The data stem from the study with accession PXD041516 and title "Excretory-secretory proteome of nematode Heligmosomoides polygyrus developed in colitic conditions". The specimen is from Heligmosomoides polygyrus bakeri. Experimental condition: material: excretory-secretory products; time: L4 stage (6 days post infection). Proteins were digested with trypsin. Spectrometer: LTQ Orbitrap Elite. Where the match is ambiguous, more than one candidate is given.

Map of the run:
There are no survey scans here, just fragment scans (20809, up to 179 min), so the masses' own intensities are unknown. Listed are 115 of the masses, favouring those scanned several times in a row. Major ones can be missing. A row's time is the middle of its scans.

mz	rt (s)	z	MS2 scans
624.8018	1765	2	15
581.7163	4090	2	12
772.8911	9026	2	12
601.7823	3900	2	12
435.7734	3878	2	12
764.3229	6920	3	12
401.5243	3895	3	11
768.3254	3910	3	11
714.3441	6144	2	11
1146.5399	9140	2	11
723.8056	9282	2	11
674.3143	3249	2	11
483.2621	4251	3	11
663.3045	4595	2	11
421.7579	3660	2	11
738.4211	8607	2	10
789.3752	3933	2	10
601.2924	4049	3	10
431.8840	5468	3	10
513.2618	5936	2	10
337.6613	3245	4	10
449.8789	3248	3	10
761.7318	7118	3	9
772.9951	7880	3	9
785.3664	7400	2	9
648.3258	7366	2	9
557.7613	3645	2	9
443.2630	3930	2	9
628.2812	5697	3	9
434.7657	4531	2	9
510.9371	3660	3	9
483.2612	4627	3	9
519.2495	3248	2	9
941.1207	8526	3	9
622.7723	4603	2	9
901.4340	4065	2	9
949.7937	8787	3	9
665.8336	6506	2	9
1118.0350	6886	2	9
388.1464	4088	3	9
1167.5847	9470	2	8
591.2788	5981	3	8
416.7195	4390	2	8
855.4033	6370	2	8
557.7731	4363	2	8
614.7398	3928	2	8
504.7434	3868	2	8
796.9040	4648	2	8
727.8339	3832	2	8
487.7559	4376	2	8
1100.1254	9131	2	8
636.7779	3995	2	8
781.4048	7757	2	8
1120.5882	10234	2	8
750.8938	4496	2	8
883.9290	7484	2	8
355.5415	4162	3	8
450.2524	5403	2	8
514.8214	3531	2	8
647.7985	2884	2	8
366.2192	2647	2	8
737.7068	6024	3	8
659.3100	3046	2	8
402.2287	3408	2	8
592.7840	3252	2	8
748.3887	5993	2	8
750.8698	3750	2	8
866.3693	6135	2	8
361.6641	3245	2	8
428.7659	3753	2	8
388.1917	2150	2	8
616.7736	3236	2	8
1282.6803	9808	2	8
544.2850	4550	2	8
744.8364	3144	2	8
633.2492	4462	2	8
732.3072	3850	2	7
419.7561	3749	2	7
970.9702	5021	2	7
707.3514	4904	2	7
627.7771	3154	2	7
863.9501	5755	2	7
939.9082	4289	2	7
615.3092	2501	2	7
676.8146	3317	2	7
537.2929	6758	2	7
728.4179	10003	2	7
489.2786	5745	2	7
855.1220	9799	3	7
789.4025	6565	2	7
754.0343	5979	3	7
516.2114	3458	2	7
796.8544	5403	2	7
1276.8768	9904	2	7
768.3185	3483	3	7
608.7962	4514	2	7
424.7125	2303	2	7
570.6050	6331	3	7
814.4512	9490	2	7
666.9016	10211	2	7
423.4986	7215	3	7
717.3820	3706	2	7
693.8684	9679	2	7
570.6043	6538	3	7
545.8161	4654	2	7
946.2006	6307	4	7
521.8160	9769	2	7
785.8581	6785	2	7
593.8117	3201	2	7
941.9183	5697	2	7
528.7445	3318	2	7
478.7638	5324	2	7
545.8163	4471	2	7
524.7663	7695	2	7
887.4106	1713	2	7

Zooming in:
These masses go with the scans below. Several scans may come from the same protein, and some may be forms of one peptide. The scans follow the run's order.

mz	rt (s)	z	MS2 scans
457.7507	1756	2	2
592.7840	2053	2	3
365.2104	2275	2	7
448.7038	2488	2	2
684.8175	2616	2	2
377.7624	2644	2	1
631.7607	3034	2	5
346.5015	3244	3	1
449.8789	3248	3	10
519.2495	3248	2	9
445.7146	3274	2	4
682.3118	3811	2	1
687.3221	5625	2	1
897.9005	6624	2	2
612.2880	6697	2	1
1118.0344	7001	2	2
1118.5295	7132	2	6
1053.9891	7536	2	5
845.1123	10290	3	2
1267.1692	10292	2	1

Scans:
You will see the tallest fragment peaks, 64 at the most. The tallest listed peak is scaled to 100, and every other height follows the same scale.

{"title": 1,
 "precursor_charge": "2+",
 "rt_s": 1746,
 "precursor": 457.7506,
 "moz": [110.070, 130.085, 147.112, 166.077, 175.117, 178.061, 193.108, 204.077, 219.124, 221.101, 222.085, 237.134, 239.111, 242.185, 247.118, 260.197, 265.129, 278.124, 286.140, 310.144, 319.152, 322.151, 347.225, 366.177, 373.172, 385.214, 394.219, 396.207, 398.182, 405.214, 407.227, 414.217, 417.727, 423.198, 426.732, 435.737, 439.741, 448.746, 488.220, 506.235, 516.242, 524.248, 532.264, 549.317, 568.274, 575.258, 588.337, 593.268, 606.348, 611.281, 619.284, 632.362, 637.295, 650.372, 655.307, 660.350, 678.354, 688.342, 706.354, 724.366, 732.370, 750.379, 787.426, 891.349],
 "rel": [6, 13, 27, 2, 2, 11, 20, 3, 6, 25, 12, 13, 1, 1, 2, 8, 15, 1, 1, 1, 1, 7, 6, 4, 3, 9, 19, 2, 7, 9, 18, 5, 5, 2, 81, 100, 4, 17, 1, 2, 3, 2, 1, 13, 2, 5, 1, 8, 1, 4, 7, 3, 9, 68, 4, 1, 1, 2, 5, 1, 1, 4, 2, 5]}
Putative peptide: [Delta:H(2)C(2)]-THTTTSLK, fairly high
Protein: GLOBIN domain-containing protein (HPBE_LOCUS14590, A0A183G0G6)
Fragment assignments:
650.372  y6
147.112  y1
394.219  y7++
448.746  precursor-H2O++
265.129  b2
130.085  y1-NH3
549.317  y5
237.134  a2
637.295  b6-H2O
385.214  y7-H2O++
260.197  y2
110.070  imm. H
347.225  y3
655.307  b6
750.379  b7-H2O
366.177  b3
632.362  y6-H2O
568.274  b5
787.426  y7
247.118  b2-H2O
242.185  y2-H2O
319.152  b6-H2O++

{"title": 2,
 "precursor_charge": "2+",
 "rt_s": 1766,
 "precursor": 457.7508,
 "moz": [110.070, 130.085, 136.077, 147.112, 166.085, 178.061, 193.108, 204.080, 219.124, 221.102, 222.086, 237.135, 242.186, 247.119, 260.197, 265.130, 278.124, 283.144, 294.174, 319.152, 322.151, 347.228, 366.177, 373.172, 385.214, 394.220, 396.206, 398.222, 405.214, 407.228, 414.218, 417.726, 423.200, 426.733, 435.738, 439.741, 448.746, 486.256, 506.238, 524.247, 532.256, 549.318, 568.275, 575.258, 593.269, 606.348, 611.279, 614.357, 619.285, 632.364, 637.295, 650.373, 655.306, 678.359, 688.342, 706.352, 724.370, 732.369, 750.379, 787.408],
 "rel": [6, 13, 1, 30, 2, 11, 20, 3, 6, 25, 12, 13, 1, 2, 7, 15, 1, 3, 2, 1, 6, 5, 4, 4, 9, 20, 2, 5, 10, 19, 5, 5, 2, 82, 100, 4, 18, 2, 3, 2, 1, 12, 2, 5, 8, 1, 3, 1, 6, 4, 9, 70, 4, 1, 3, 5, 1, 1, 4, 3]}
Same precursor as scan 1 and at about the same time. Shared peaks include that scan's b3, b5, b6, y1, y2, y3, y6 and y7++.
Putative peptide: [Delta:H(2)C(2)]-THTTTSLK, fairly high
Protein: GLOBIN domain-containing protein (HPBE_LOCUS14590, A0A183G0G6)
Fragment assignments:
650.373  y6
147.112  y1
394.220  y7++
448.746  precursor-H2O++
265.130  b2
130.085  y1-NH3
237.135  a2
637.295  b6-H2O
385.214  y7-H2O++
260.197  y2
110.070  imm. H
347.228  y3
366.177  b3
655.306  b6
632.364  y6-H2O
750.379  b7-H2O
568.275  b5
247.119  b2-H2O
319.152  b6-H2O++
242.186  y2-H2O

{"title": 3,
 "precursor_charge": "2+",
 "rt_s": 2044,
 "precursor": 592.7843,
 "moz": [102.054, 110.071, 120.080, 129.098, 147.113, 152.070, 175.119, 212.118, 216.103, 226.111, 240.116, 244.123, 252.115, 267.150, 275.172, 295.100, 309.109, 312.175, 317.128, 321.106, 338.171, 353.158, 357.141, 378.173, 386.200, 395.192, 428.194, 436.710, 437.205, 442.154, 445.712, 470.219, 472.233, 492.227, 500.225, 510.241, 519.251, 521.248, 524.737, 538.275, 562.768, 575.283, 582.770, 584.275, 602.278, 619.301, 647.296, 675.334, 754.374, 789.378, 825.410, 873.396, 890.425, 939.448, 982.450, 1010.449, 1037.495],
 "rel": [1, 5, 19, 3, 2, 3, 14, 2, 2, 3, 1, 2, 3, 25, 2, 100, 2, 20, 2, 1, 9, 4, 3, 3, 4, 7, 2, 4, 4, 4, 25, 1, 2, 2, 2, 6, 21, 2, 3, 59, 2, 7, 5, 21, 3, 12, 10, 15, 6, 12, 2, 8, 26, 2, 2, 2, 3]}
Putative peptide: FFTNHPEHR, high
Protein: GLOBIN domain-containing protein (HPBE_LOCUS14590, A0A183G0G6)
Fragment assignments:
538.275  y4
890.425  y7
445.712  y7++
267.150  a2
584.275  precursor-NH3++
519.251  y8++
312.175  y2
120.080  imm. F
675.334  y5
175.119  y1
619.301  a5
789.378  y6
647.296  b5
338.171  y5++
873.396  b7
395.192  y6++
510.241  b4
110.071  imm. H
353.158  internal TNH
436.710  y7-H2O++
1037.495  y8
1010.449  b8
521.248  y4-NH3
982.450  a8
492.227  b4-H2O
500.225  internal FTNH
428.194  b7-H2O++
102.054  imm. E

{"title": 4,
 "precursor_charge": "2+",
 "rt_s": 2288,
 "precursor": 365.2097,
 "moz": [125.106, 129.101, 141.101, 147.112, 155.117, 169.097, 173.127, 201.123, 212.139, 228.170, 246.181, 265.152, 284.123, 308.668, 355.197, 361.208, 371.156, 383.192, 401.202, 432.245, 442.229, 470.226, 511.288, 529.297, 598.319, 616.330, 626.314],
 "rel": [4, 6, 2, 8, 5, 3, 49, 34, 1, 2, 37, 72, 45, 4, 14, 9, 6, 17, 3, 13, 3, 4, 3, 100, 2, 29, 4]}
Putative peptide: LSPADVK, high
Protein: GLOBIN domain-containing protein (HPBE_LOCUS14590, A0A183G0G6)
Fragment assignments:
529.297  y5
265.152  y5++
173.127  a2
284.123  internal PAD
246.181  y2
201.123  b2
616.330  y6
383.192  internal PADV
432.245  y4
361.208  y3
147.112  y1
371.156  internal SPAD
129.101  y1-H2O
308.668  y6++
169.097  internal PA
511.288  y5-H2O
228.170  y2-H2O
141.101  internal PA-CO
598.319  y6-H2O

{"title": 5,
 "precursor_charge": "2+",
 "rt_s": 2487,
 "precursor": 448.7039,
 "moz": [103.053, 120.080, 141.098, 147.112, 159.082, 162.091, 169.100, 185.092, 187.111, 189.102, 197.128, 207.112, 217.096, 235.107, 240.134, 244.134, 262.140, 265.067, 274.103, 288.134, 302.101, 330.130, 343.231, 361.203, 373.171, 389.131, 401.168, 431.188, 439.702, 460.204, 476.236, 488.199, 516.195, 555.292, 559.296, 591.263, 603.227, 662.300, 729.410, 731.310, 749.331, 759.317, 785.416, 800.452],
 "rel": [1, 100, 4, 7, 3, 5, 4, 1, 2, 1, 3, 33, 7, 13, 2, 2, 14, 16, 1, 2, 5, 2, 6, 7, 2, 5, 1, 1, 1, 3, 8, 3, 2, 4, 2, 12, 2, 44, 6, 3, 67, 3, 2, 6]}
Putative peptide: FSADDVDK, high
Protein: GLOBIN domain-containing protein (HPBE_LOCUS14590, A0A183G0G6)
Fragment assignments:
120.080  imm. F
749.331  y7
662.300  y6
207.112  a2
262.140  y2
235.107  b2
591.263  y5
476.236  y4
147.112  y1
217.096  b2-H2O
302.101  internal ADD
389.131  internal SADD
288.134  b3-H2O
330.130  internal DDV
401.168  internal ADDV
439.702  precursor-H2O++
274.103  internal SAD

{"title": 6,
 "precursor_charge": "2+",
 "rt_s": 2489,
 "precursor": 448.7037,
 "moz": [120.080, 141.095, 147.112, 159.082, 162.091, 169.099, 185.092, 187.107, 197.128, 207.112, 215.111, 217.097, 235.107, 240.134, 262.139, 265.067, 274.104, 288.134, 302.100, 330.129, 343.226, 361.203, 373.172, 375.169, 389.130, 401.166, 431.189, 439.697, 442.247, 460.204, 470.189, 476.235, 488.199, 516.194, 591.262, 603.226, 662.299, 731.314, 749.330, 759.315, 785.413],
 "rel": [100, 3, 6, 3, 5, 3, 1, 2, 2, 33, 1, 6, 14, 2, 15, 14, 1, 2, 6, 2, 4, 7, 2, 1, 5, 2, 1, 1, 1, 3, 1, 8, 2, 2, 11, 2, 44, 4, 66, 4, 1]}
Same precursor as scan 5 and at about the same time. Shared peaks include that scan's b2, y1, y2, y4, y5, y6 and y7.
Putative peptide: FSADDVDK, high
Protein: GLOBIN domain-containing protein (HPBE_LOCUS14590, A0A183G0G6)
Fragment assignments:
120.080  imm. F
749.330  y7
662.299  y6
207.112  a2
262.139  y2
235.107  b2
591.262  y5
476.235  y4
361.203  y3
217.097  b2-H2O
147.112  y1
302.100  internal ADD
389.130  internal SADD
731.314  y7-H2O
288.134  b3-H2O
330.129  internal DDV
401.166  internal ADDV
274.104  internal SAD
375.169  y7++
439.697  precursor-H2O++

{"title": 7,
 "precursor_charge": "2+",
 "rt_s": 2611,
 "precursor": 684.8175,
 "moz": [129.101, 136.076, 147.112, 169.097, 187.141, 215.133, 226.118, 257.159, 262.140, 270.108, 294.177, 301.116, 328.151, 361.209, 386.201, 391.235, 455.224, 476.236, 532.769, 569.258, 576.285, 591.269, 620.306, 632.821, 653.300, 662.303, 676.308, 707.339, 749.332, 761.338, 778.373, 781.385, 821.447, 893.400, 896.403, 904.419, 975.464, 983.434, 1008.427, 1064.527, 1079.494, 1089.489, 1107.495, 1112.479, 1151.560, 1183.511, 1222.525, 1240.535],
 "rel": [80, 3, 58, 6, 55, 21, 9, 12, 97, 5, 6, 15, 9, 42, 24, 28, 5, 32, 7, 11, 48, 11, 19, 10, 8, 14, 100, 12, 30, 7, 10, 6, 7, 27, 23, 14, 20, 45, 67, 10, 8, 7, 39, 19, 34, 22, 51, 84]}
Against scan 5, the neutral mass is about 472.23 Da heavier. Shared peaks include that scan's y1, y2, y4, y5, y6 and y7. Shifted by that mass: that scan's b2 to 707.339 (b7 here).
Putative peptide: KGAESFSADDVDK, high
Protein: GLOBIN domain-containing protein (HPBE_LOCUS14590, A0A183G0G6)
Fragment assignments:
676.308  precursor-NH3++
262.140  y2
1240.535  y12
129.101  y1-H2O
1008.427  b10
147.112  y1
1222.525  b12
983.434  y9
361.209  y3
1107.495  b11
476.236  y4
749.332  y7
893.400  b9
386.201  b4
896.403  y8
1183.511  y11
1112.479  y10
620.306  b6
662.303  y6
257.159  b3
707.339  b7
591.269  y5
778.373  b8
761.338  b8-NH3
1089.489  b11-H2O
169.097  b2-NH3
455.224  b5-H2O

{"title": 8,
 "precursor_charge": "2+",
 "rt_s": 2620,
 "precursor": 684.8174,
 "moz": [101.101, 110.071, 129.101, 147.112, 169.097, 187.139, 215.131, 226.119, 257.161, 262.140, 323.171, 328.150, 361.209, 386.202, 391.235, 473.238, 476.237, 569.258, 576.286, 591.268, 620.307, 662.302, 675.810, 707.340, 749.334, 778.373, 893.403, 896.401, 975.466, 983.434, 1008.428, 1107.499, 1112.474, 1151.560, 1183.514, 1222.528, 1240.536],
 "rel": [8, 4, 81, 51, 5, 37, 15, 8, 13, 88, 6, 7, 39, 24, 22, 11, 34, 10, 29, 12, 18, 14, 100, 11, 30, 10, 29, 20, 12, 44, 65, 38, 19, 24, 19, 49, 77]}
Same precursor as scan 7 and at about the same time. Shared peaks include scan 7's y5, y6, y7, y8, y9, y10, y11 and y12.
Putative peptide: KGAESFSADDVDK, high
Protein: GLOBIN domain-containing protein (HPBE_LOCUS14590, A0A183G0G6)
Fragment assignments:
675.810  precursor-H2O++
262.140  y2
1240.536  y12
1008.428  b10
147.112  y1
1222.528  b12
983.434  y9
361.209  y3
1107.499  b11
476.237  y4
749.334  y7
893.403  b9
386.202  b4
896.401  y8
1183.514  y11
1112.474  y10
620.307  b6
662.302  y6
257.161  b3
591.268  y5
707.340  b7
473.238  b5
778.373  b8
169.097  b2-NH3

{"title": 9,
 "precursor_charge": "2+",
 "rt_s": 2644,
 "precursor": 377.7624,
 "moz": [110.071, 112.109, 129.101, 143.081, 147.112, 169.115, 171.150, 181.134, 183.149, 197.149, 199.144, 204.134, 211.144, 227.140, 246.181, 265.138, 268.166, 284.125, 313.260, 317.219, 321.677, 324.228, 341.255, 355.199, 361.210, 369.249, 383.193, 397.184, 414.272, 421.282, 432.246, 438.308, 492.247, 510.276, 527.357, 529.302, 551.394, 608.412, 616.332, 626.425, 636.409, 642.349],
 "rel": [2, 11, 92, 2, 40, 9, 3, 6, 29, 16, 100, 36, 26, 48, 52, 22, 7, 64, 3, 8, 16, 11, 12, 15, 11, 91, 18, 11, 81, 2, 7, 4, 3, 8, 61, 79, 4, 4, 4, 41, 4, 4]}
Putative peptide: KVLPLGK, high
Protein: GLOBIN domain-containing protein (HPBE_LOCUS14590, A0A183G0G6)
Fragment assignments:
129.101  y1-H2O
369.249  precursor-NH3++
414.272  y4
527.357  y5
626.425  y6
147.112  y1
204.134  y2
211.144  b2-NH3
341.255  b3
324.228  b3-NH3
317.219  y3
268.166  internal PLG
551.394  b5
608.412  b6
438.308  b4
313.260  a3
421.282  b4-NH3

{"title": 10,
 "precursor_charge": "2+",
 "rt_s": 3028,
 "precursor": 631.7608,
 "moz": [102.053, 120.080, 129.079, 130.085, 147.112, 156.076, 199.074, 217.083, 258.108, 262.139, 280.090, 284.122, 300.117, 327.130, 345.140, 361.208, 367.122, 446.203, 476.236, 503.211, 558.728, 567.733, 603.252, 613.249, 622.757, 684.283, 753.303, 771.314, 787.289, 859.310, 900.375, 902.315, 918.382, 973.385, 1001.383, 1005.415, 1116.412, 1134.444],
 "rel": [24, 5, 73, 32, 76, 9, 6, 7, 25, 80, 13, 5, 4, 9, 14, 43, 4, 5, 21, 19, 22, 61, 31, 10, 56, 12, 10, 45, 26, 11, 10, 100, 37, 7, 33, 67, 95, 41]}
Relative to scan 8, the neutral mass is about 106.11 Da lighter. The peaks in common include scan 8's y1, y2, y3 and y4. Shifted by that mass: scan 8's b9 to 787.289 (b8 here), b10 to 902.315 (b9 here), b11 to 1001.383 (b10 here), b12 to 1116.412 (b11 here).
Putative peptide: GAESFSADDVDK, carrying a sodium ion in place of a proton (+21.982 Da) at an undetermined site, fairly high
Protein: GLOBIN domain-containing protein (HPBE_LOCUS14590, A0A183G0G6)
Fragment assignments:
902.315  b9
1116.412  b11
262.139  y2
147.112  y1
1005.415  y9
567.733  y10++
622.757  precursor-H2O++
771.314  y7
361.208  y3
918.382  y8
1001.383  b10
130.085  y1-NH3
603.252  y11++
787.289  b8
258.108  b3
558.728  y10-H2O++
476.236  y4
503.211  y9++
345.140  b4
684.283  y6
753.303  y7-H2O
900.375  y8-H2O
613.249  y5
327.130  b4-H2O
973.385  a10
217.083  internal ES
120.080  imm. F

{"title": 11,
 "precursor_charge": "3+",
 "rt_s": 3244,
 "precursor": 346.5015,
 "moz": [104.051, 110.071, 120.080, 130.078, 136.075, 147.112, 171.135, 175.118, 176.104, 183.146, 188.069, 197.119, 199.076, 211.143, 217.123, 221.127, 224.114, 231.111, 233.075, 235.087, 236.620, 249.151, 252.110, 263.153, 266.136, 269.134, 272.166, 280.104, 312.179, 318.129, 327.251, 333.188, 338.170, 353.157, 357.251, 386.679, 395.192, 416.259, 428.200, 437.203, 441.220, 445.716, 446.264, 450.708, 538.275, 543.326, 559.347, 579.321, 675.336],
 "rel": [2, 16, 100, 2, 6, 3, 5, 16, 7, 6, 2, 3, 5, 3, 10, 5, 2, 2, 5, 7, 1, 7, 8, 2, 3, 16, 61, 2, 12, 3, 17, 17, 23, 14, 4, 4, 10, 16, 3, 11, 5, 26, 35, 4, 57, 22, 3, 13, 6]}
Compared with scan 3, this peptide measures about 147.07 Da lighter. Shared peaks include that scan's y1, y2, y4, y5, y5++, y6++ and y7++.
Putative peptide: FTNHPEHR, high
Protein: GLOBIN domain-containing protein (HPBE_LOCUS14590, A0A183G0G6)
Fragment assignments:
120.080  imm. F
538.275  y4
445.716  y7++
338.170  y5++
110.071  imm. H
175.118  y1
353.157  internal TNH
312.179  y2
437.203  y7-NH3++
395.192  y6++
252.110  internal NH
675.336  y5
221.127  a2
441.220  y3
386.679  y6-NH3++
224.114  internal NH-CO
231.111  b2-H2O

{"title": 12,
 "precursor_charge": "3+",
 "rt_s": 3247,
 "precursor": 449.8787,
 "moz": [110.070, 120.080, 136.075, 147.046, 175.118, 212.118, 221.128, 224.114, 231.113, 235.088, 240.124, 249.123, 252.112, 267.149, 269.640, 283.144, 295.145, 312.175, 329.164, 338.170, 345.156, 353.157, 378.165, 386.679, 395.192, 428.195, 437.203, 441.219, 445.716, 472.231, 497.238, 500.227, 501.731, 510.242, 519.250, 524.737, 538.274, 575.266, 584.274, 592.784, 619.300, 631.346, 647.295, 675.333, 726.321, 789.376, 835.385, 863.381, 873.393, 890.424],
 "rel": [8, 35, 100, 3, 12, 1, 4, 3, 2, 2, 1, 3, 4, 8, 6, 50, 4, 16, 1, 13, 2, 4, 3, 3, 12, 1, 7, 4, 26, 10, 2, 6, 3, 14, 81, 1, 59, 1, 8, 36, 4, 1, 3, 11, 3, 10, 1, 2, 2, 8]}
Relative to scan 3, this peptide measures about 163.06 Da heavier. Shared peaks include scan 3's y4, y5, y5++, y6, y6++, y7, y7++ and y8++.
Putative peptide: YFFTNHPEHR, high
Protein: GLOBIN domain-containing protein (HPBE_LOCUS14590, A0A183G0G6)
Fragment assignments:
136.075  imm. Y
519.250  y8++
538.274  y4
283.144  a2
592.784  y9++
120.080  imm. F
445.716  y7++
312.175  y2
510.242  y8-H2O++
338.170  y5++
395.192  y6++
175.118  y1
675.333  y5
789.376  y6
110.070  imm. H
890.424  y7
267.149  internal FF-CO
584.274  y9-NH3++
437.203  y7-NH3++
269.640  y4++
500.227  internal FTNH
221.128  internal FT-CO
353.157  internal TNH
252.112  internal NH
295.145  internal FF
441.219  y3
224.114  internal NH-CO
249.123  internal FT
386.679  y6-NH3++
873.393  y7-NH3
231.113  internal FT-H2O
329.164  y5-H2O++

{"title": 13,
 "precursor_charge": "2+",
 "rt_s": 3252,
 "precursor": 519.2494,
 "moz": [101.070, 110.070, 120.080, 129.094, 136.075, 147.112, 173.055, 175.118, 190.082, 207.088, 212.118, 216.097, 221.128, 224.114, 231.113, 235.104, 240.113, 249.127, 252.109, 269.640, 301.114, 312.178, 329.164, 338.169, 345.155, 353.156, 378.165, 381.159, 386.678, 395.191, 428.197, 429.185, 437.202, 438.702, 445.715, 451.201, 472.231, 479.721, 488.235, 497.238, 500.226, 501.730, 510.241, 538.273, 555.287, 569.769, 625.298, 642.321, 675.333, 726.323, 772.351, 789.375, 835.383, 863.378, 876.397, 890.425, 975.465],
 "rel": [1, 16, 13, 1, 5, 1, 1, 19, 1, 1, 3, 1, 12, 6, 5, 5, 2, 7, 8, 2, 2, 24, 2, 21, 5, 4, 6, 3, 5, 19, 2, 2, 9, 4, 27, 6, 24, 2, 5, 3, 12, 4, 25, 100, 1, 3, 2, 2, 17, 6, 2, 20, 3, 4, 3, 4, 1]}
Same neutral mass as scan 11, in a different charge state and at about the same time. Recurring here: that scan's y1, y2, y4, y5, y5++, y6++ and y7++.
Putative peptide: FTNHPEHR, high
Protein: GLOBIN domain-containing protein (HPBE_LOCUS14590, A0A183G0G6)
Fragment assignments:
538.273  y4
445.715  y7++
510.241  precursor-H2O++
472.231  a4
312.178  y2
338.169  y5++
789.375  y6
395.191  y6++
175.118  y1
675.333  y5
110.070  imm. H
120.080  imm. F
500.226  b4
221.128  a2
437.202  y7-NH3++
252.109  internal NH
224.114  internal NH-CO
726.323  b6
386.678  y6-NH3++
231.113  b2-H2O
345.155  b3-H2O
890.425  y7
353.156  internal TNH
863.378  b7
835.383  a7
772.351  y6-NH3
329.164  y5-H2O++
269.640  y4++
216.097  internal TN

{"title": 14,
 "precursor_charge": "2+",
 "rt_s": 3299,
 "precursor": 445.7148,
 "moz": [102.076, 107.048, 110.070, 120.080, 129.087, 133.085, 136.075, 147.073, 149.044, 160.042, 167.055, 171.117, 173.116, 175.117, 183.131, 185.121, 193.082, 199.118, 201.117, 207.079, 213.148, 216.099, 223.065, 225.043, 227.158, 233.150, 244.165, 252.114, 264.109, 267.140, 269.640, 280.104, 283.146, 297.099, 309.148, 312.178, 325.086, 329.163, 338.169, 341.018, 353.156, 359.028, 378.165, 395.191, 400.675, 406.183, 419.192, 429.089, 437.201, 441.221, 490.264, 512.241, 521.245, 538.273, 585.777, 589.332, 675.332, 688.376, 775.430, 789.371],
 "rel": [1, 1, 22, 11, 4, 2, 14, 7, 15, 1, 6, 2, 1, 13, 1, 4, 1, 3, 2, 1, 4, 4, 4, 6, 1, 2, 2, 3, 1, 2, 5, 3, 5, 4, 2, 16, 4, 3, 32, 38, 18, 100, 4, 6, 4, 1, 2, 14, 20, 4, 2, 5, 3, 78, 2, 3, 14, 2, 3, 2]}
Compared with scan 11, this peptide measures about 147.07 Da lighter. Recurring here: scan 11's y1, y2, y3, y4, y5, y5++ and y6++.
Putative peptide: TNHPEHR, high
Protein: GLOBIN domain-containing protein (HPBE_LOCUS14590, A0A183G0G6)
Fragment assignments:
538.273  y4
338.169  y5++
110.070  imm. H
437.201  precursor-NH3++
353.156  b3
312.178  y2
675.332  y5
175.117  y1
395.191  y6++
269.640  y4++
216.099  b2
441.221  y3
329.163  y5-H2O++
521.245  y4-NH3
789.371  y6

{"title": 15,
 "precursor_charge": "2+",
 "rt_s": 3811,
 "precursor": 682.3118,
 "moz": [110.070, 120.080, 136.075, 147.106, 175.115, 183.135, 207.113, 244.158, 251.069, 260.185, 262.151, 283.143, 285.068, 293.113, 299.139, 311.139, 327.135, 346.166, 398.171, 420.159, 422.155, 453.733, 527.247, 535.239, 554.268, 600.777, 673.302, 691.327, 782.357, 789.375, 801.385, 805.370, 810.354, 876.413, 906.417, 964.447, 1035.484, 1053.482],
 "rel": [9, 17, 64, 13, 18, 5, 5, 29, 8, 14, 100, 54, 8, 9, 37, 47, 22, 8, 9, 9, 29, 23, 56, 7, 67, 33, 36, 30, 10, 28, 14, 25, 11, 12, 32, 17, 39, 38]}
Relative to scan 12, the neutral mass is about 15.99 Da heavier. Shifted by that mass, divided by the ion's charge: that scan's y4 to 554.268, y5 to 691.327, y5++ to 346.166, y6 to 805.370, y7 to 906.417.
Putative peptide: YFFTNHP[Oxidation]EHR, low; else YFFTNHPEH[Oxidation]R, very low
The doubt is over which residue is modified.
Protein: GLOBIN domain-containing protein (HPBE_LOCUS14590, A0A183G0G6), if the peptide is right
Fragment assignments (top candidate):
554.268  y4
136.075  imm. Y
527.247  y8++
283.143  a2
311.139  b2
1035.484  y8-H2O
1053.482  y8
673.302  b5
600.777  y9++
906.417  y7
691.327  y5
805.370  y6
120.080  imm. F
810.354  b6
782.357  a6
110.070  imm. H
346.166  y5++

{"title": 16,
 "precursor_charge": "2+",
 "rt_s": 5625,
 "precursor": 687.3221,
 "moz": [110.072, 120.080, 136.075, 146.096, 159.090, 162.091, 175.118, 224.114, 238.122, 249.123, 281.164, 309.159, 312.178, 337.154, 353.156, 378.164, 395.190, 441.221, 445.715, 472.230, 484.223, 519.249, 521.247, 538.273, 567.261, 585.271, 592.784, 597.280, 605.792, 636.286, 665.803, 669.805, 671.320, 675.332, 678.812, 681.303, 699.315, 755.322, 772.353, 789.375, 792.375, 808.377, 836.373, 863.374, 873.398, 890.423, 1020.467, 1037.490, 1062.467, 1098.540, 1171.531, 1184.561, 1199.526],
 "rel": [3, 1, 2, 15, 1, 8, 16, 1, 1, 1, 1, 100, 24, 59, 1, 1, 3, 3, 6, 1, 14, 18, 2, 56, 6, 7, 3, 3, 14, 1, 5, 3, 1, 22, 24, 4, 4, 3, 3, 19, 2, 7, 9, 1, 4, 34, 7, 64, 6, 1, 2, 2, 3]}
Relative to scan 12, this peptide measures about 26.02 Da heavier. Recurring here: that scan's y4, y5, y6, y6++, y7, y7++, y8++ and y9++.
Putative peptide: [Delta:H(2)C(2)]-YFFTNHPEHR, fairly high
Protein: GLOBIN domain-containing protein (HPBE_LOCUS14590, A0A183G0G6)
Fragment assignments:
309.159  a2
1037.490  y8
337.154  b2
538.273  y4
890.423  y7
678.812  precursor-NH3++
312.178  y2
675.332  y5
789.375  y6
519.249  y8++
175.118  y1
484.223  b3
836.373  b6
162.091  a1
1020.467  y8-NH3
585.271  b4
808.377  a6
445.715  y7++
1062.467  b8
567.261  b4-H2O
699.315  b5
681.303  b5-H2O
873.398  y7-NH3
1199.526  b9
110.072  imm. H
592.784  y9++
441.221  y3
772.353  y6-NH3
395.190  y6++
521.247  y4-NH3
1184.561  y9
1171.531  a9
136.075  imm. Y
120.080  imm. F
249.123  internal FT
353.156  internal TNH
671.320  a5

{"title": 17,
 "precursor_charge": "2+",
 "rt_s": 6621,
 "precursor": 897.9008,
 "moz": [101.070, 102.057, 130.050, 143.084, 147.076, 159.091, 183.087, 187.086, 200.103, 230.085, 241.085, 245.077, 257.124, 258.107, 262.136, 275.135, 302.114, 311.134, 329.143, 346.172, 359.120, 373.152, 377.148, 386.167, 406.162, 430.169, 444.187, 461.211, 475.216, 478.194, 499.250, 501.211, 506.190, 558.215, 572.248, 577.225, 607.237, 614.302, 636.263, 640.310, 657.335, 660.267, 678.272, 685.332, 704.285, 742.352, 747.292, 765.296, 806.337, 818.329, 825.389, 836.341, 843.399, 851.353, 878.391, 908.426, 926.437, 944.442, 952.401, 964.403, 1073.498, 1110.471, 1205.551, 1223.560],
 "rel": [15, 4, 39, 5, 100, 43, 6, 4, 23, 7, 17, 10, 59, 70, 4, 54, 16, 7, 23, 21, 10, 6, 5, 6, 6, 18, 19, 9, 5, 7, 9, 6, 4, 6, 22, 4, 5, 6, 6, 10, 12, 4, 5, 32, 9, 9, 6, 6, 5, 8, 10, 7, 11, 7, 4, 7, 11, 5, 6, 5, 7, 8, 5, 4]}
Putative peptide: AAWDQLGTTFNDEAQQ, high
Protein: GLOBIN domain-containing protein (HPBE_LOCUS14590, A0A183G0G6)
Fragment assignments:
147.076  y1
258.107  y2-NH3
257.124  y2-H2O
275.135  y2
159.091  imm. W
130.050  y1-NH3
685.332  b6
329.143  y3-NH3
200.103  internal AQ
572.248  b5
346.172  y3
444.187  b4
302.114  internal WD
101.070  imm. Q
657.335  a6
843.399  b8
926.437  b9-H2O
825.389  b8-H2O
245.077  internal DE
359.120  internal NDE
704.285  y6
742.352  b7
1110.471  y10
1073.498  b10-H2O
851.353  y7
478.194  internal TFND
373.152  internal AWD
501.211  internal AWDQ
952.401  y8
944.442  b9
1205.551  b11
475.216  y4
377.148  internal FND
1223.560  y11
506.190  internal FNDE

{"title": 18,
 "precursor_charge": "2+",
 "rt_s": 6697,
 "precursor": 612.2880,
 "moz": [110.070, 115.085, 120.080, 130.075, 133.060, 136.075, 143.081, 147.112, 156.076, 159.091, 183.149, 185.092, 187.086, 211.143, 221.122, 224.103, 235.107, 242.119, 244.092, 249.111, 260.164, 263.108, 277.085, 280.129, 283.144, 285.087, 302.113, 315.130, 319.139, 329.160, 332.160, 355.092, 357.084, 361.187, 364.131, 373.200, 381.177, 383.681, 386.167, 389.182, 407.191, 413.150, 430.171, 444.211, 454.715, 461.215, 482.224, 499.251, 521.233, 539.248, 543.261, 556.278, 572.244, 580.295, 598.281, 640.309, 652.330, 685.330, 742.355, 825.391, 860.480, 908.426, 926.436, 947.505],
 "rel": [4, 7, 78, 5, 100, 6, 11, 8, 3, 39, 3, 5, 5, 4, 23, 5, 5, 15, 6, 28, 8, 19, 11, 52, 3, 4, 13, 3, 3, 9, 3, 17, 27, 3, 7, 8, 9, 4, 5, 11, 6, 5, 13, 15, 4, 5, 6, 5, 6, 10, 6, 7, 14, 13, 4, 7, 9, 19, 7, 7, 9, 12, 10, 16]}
Compared with scan 17, this peptide measures about 571.23 Da lighter. Shared peaks include scan 17's b5, b6 and b7. Moved by the same mass: that scan's y6 to 133.060 (y1 here), y7 to 280.129 (y2 here), y8 to 381.177 (y3 here), y10 to 539.248 (y5 here), y11 to 652.330 (y6 here).
Putative peptide: AAWDQLGTTFN, high
Protein: GLOBIN domain-containing protein (HPBE_LOCUS14590, A0A183G0G6)
Fragment assignments:
133.060  y1
120.080  imm. F
280.129  y2
159.091  imm. W
263.108  y2-NH3
685.330  b6
572.244  b5
430.171  internal WDQ
302.113  internal WD
143.081  b2
539.248  y5
926.436  b9-H2O
329.160  b3
652.330  y6
381.177  y3
115.085  a2
825.391  b8-H2O
742.355  b7
521.233  y5-H2O
244.092  internal DQ
407.191  internal GTTF
482.224  y4

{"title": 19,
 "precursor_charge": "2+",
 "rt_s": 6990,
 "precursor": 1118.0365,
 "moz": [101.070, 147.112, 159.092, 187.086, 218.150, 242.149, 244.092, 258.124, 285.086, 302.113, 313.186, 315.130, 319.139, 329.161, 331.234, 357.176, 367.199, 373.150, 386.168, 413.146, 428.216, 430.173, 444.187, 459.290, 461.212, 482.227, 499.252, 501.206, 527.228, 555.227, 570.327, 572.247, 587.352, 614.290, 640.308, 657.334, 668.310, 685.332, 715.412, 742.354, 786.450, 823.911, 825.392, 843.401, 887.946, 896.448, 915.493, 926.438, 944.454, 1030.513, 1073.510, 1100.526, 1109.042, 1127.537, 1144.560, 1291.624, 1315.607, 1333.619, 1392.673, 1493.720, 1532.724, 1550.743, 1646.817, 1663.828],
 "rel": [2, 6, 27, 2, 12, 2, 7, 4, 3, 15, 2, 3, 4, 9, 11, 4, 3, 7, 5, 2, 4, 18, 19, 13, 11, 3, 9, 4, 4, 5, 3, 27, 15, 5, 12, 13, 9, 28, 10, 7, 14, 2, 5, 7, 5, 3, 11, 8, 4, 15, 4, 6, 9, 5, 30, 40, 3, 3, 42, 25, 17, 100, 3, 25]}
Compared with scan 17, the neutral mass is about 440.27 Da heavier. Shared peaks include scan 17's b4, b5, b6, b7, b8 and b9. Shifted by that mass: scan 17's y1 to 587.352 (y5 here), y2 to 715.412 (y6 here), y3 to 786.450 (y7 here), y4 to 915.493 (y8 here), y6 to 1144.560 (y10 here).
Putative peptide: AAWDQLGTTFNDEAQQQLAK, high
Protein: GLOBIN domain-containing protein (HPBE_LOCUS14590, A0A183G0G6)
Fragment assignments:
1550.743  y14
1392.673  y12
1291.624  y11
1144.560  y10
685.332  b6
159.092  imm. W
572.247  b5
1663.828  y15
1493.720  y13
444.187  b4
430.173  internal WDQ
1532.724  y14-H2O
302.113  internal WD
1030.513  y9
587.352  y5
786.450  y7
459.290  y4
657.334  a6
218.150  y2
331.234  y3
915.493  y8
715.412  y6
668.310  b6-NH3
1109.042  precursor-H2O++
329.161  b3
926.438  b9-H2O
742.354  b7
843.401  b8
373.150  internal AWD
244.092  internal DQ
147.112  y1
825.392  b8-H2O
555.227  b5-NH3
887.946  y16-NH3++
1127.537  y10-NH3
1073.510  b10-H2O
258.124  internal AW
357.176  internal DQL
944.454  b9
501.206  internal AWDQ
570.327  y5-NH3
896.448  y16++
1646.817  y15-NH3
313.186  internal QLA
242.149  internal QL
101.070  imm. Q
823.911  y15-NH3++

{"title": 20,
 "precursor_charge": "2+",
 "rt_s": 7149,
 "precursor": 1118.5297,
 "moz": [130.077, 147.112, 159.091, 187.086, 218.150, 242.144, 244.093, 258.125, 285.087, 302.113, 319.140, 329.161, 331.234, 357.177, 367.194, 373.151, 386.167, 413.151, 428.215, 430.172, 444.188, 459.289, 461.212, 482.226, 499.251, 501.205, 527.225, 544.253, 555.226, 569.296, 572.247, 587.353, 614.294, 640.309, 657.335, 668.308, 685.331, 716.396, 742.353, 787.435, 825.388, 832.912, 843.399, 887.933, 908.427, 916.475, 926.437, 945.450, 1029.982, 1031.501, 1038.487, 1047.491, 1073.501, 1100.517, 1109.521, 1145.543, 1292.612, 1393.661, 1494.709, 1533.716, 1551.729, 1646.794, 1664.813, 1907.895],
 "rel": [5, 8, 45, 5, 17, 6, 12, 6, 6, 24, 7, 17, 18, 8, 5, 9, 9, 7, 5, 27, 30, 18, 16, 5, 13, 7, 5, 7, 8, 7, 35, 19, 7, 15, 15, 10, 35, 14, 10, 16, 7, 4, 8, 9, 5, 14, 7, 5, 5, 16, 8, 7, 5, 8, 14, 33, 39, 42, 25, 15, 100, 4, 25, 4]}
Against scan 19, this peptide measures about 0.99 Da heavier. Recurring here: scan 19's b6, b7, b8, y1, y2, y3, y4 and y5. Shifted by that mass: scan 19's y6 to 716.396, y7 to 787.435, y8 to 916.475, y9 to 1031.501, y10 to 1145.543.
Putative peptide: AAWDQLGTTFNDEAQ[Deamidated]QQLAK, high
Protein: GLOBIN domain-containing protein (HPBE_LOCUS14590, A0A183G0G6)
Fragment assignments:
1551.729  y14
159.091  imm. W
1393.661  y12
1292.612  y11
685.331  b6
572.247  b5
1145.543  y10
444.188  b4
430.172  internal WDQ
1664.813  y15
1494.709  y13
302.113  internal WD
587.353  y5
459.289  y4
331.234  y3
218.150  y2
329.161  b3
787.435  y7
1031.501  y9
657.335  a6
1533.716  y14-H2O
1109.521  precursor-H2O++
716.396  y6
916.475  y8
499.251  internal Q[Deamidated]QQL
244.093  internal DQ
668.308  b6-NH3
742.353  b7
373.151  internal AWD
887.933  y16-H2O++
386.167  internal Q[Deamidated]QQ
147.112  y1
843.399  b8
1038.487  y18-H2O++
357.177  internal DQL
825.388  b8-H2O
926.437  b9-H2O
1047.491  y18++
544.253  a5
258.125  internal AW
945.450  y17-H2O++
1073.501  b10-H2O
832.912  y15++
1646.794  y15-H2O
1907.895  y17

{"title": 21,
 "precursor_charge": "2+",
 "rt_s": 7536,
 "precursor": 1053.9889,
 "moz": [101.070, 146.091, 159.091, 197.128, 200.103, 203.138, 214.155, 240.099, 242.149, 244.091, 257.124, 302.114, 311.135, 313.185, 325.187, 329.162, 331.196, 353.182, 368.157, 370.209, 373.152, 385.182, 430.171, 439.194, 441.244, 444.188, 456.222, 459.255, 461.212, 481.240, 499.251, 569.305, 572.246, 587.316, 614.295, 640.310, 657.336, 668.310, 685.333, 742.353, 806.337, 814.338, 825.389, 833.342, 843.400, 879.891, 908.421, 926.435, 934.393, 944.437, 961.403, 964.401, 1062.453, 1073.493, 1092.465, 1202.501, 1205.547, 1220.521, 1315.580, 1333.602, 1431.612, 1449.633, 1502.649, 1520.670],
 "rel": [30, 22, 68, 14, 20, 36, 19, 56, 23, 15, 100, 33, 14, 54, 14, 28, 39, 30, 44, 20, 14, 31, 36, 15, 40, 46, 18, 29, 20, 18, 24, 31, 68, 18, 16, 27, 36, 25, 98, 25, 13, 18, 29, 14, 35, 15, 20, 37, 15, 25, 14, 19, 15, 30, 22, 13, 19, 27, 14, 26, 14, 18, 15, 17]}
Relative to scan 19, this peptide measures about 128.10 Da lighter. Recurring here: that scan's b3, b4, b5, b6, b7, b8 and b9. Moved by the same mass: scan 19's y3 to 203.138 (y2 here), y4 to 331.196 (y3 here), y5 to 459.255 (y4 here), y6 to 587.316 (y5 here).
Putative peptide: AAWDQLGTTFNDEAQQQLA, high
Protein: GLOBIN domain-containing protein (HPBE_LOCUS14590, A0A183G0G6)
Fragment assignments:
685.333  b6
159.091  imm. W
572.246  b5
313.185  y3-H2O
444.188  b4
441.244  y4-H2O
331.196  y3
926.435  b9-H2O
430.171  internal WDQ
203.138  y2
657.336  a6
843.400  b8
385.182  internal QQQ
1073.493  b10-H2O
101.070  imm. Q
825.389  b8-H2O
459.255  y4
329.162  b3
742.353  b7
668.310  b6-NH3
944.437  b9
370.209  internal QQL
1205.547  b11
456.222  internal AQQQ
587.316  y5
1449.633  b13
1520.670  b14
1502.649  b14-H2O
373.152  internal AWD
1431.612  b13-H2O

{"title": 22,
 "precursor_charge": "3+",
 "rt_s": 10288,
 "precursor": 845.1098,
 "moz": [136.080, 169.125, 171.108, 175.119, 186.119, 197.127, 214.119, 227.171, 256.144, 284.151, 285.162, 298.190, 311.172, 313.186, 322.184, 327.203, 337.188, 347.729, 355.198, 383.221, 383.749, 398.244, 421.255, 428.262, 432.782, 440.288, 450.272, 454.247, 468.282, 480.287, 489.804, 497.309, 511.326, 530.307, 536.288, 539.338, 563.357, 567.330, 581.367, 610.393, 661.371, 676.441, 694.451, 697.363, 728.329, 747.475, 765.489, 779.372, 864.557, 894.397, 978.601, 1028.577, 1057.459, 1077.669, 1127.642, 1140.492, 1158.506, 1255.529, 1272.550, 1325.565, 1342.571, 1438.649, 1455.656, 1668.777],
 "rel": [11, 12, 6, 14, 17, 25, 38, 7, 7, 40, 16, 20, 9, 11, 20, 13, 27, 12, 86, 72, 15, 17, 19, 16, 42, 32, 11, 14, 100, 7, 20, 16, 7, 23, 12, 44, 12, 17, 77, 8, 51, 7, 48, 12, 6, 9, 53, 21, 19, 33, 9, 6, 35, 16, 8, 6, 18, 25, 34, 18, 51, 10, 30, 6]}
Putative peptide: [Delta:H(2)C(2)]-LGTGLLLAVNVLANTYDNEDVFR, medium
Protein: GLOBIN domain-containing protein (HPBE_LOCUS14590, A0A183G0G6), if the peptide is right
Fragment assignments:
468.282  b5
355.198  b4
581.367  b6
765.489  b8
694.451  b7
214.119  internal VN
1057.459  y8
1272.550  y10
894.397  y7
440.288  a5
337.188  b4-H2O
197.127  b2
1255.529  y10-NH3
779.372  y6
322.184  y2
864.557  b9
421.255  y3
1325.565  y11-H2O
1158.506  y9
1077.669  b11
175.119  y1
327.203  a4
536.288  y4
563.357  b6-H2O
313.186  internal VNV
450.272  b5-H2O
1438.649  y12-H2O
747.475  b8-H2O
978.601  b10
676.441  b7-H2O
1140.492  y9-H2O

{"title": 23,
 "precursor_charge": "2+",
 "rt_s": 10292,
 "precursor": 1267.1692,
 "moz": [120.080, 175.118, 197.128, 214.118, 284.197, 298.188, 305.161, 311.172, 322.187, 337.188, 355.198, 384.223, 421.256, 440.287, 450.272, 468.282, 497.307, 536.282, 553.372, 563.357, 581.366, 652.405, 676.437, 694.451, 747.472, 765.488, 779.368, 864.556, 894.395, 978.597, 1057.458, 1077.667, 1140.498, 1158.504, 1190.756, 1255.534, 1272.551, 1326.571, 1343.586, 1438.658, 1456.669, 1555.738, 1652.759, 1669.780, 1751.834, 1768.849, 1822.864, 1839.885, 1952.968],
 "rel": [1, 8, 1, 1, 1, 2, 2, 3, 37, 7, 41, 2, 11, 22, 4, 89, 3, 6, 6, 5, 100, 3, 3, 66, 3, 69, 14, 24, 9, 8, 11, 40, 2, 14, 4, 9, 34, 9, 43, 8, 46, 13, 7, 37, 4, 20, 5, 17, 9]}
Putative peptide: [Delta:H(2)C(2)]-LGTGLLLAVNVLANTYDNEDVFR, fairly high
Protein: GLOBIN domain-containing protein (HPBE_LOCUS14590, A0A183G0G6)
Fragment assignments:
581.366  b6
468.282  b5
765.488  b8
694.451  b7
1456.669  y12
1343.586  y11
355.198  b4
1077.667  b11
1669.780  y14
322.187  y2
1272.551  y10
864.556  b9
440.287  a5
1768.849  y15
1839.885  y16
779.368  y6
1158.504  y9
1555.738  y13
1057.458  y8
421.256  y3
1952.968  y17
1326.571  y11-NH3
894.395  y7
1438.658  y12-H2O
978.597  b10
175.118  y1
1652.759  y14-NH3
337.188  b4-H2O
536.282  y4
553.372  a6
1822.864  y16-NH3
563.357  b6-H2O
1190.756  b12
1751.834  y15-NH3
450.272  b5-H2O
747.472  b8-H2O
676.437  b7-H2O
1140.498  y9-H2O
384.223  internal AVNV
305.161  y2-NH3
284.197  internal GLL
214.118  internal VN
197.128  b2
120.080  imm. F

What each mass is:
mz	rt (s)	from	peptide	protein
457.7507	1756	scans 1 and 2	[Delta:H(2)C(2)]-THTTTSLK	GLOBIN domain-containing protein (A0A183G0G6)
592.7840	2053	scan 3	FFTNHPEHR	GLOBIN domain-containing protein (A0A183G0G6)
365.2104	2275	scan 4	LSPADVK	GLOBIN domain-containing protein (A0A183G0G6)
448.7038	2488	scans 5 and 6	FSADDVDK	GLOBIN domain-containing protein (A0A183G0G6)
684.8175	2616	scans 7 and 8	KGAESFSADDVDK	GLOBIN domain-containing protein (A0A183G0G6)
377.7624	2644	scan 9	KVLPLGK	GLOBIN domain-containing protein (A0A183G0G6)
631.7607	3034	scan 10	GAESFSADDVDK + a sodium ion in place of a proton (+21.982 Da) (site open)	GLOBIN domain-containing protein (A0A183G0G6)
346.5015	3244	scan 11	FTNHPEHR	GLOBIN domain-containing protein (A0A183G0G6)
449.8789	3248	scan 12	YFFTNHPEHR	GLOBIN domain-containing protein (A0A183G0G6)
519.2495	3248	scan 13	FTNHPEHR	GLOBIN domain-containing protein (A0A183G0G6)
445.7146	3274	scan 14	TNHPEHR	GLOBIN domain-containing protein (A0A183G0G6)
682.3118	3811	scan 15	YFFTNHP[Oxidation]EHR (uncertain)	GLOBIN domain-containing protein (A0A183G0G6), if the peptide is right
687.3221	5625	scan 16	[Delta:H(2)C(2)]-YFFTNHPEHR	GLOBIN domain-containing protein (A0A183G0G6)
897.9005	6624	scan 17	AAWDQLGTTFNDEAQQ	GLOBIN domain-containing protein (A0A183G0G6)
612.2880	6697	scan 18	AAWDQLGTTFN	GLOBIN domain-containing protein (A0A183G0G6)
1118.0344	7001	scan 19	AAWDQLGTTFNDEAQQQLAK	GLOBIN domain-containing protein (A0A183G0G6)
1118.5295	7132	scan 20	AAWDQLGTTFNDEAQ[Deamidated]QQLAK	GLOBIN domain-containing protein (A0A183G0G6)
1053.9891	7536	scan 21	AAWDQLGTTFNDEAQQQLA	GLOBIN domain-containing protein (A0A183G0G6)
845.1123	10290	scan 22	[Delta:H(2)C(2)]-LGTGLLLAVNVLANTYDNEDVFR (uncertain)	GLOBIN domain-containing protein (A0A183G0G6), if the peptide is right
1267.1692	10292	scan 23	[Delta:H(2)C(2)]-LGTGLLLAVNVLANTYDNEDVFR	GLOBIN domain-containing protein (A0A183G0G6)

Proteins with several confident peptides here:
- Scans 1, 2, 3, 4, 5, 6, 7, 8, 9, 10, 11, 12, 13, 14, 16, 17, 18, 19, 20, 21 and 23: 15 peptides of GLOBIN domain-containing protein (HPBE_LOCUS14590, A0A183G0G6). These scans cover residues 19-39, 53-62, 66-78, 85-107 and 151-170 of its 176 residues. Scans 15 and 22 may belong here too.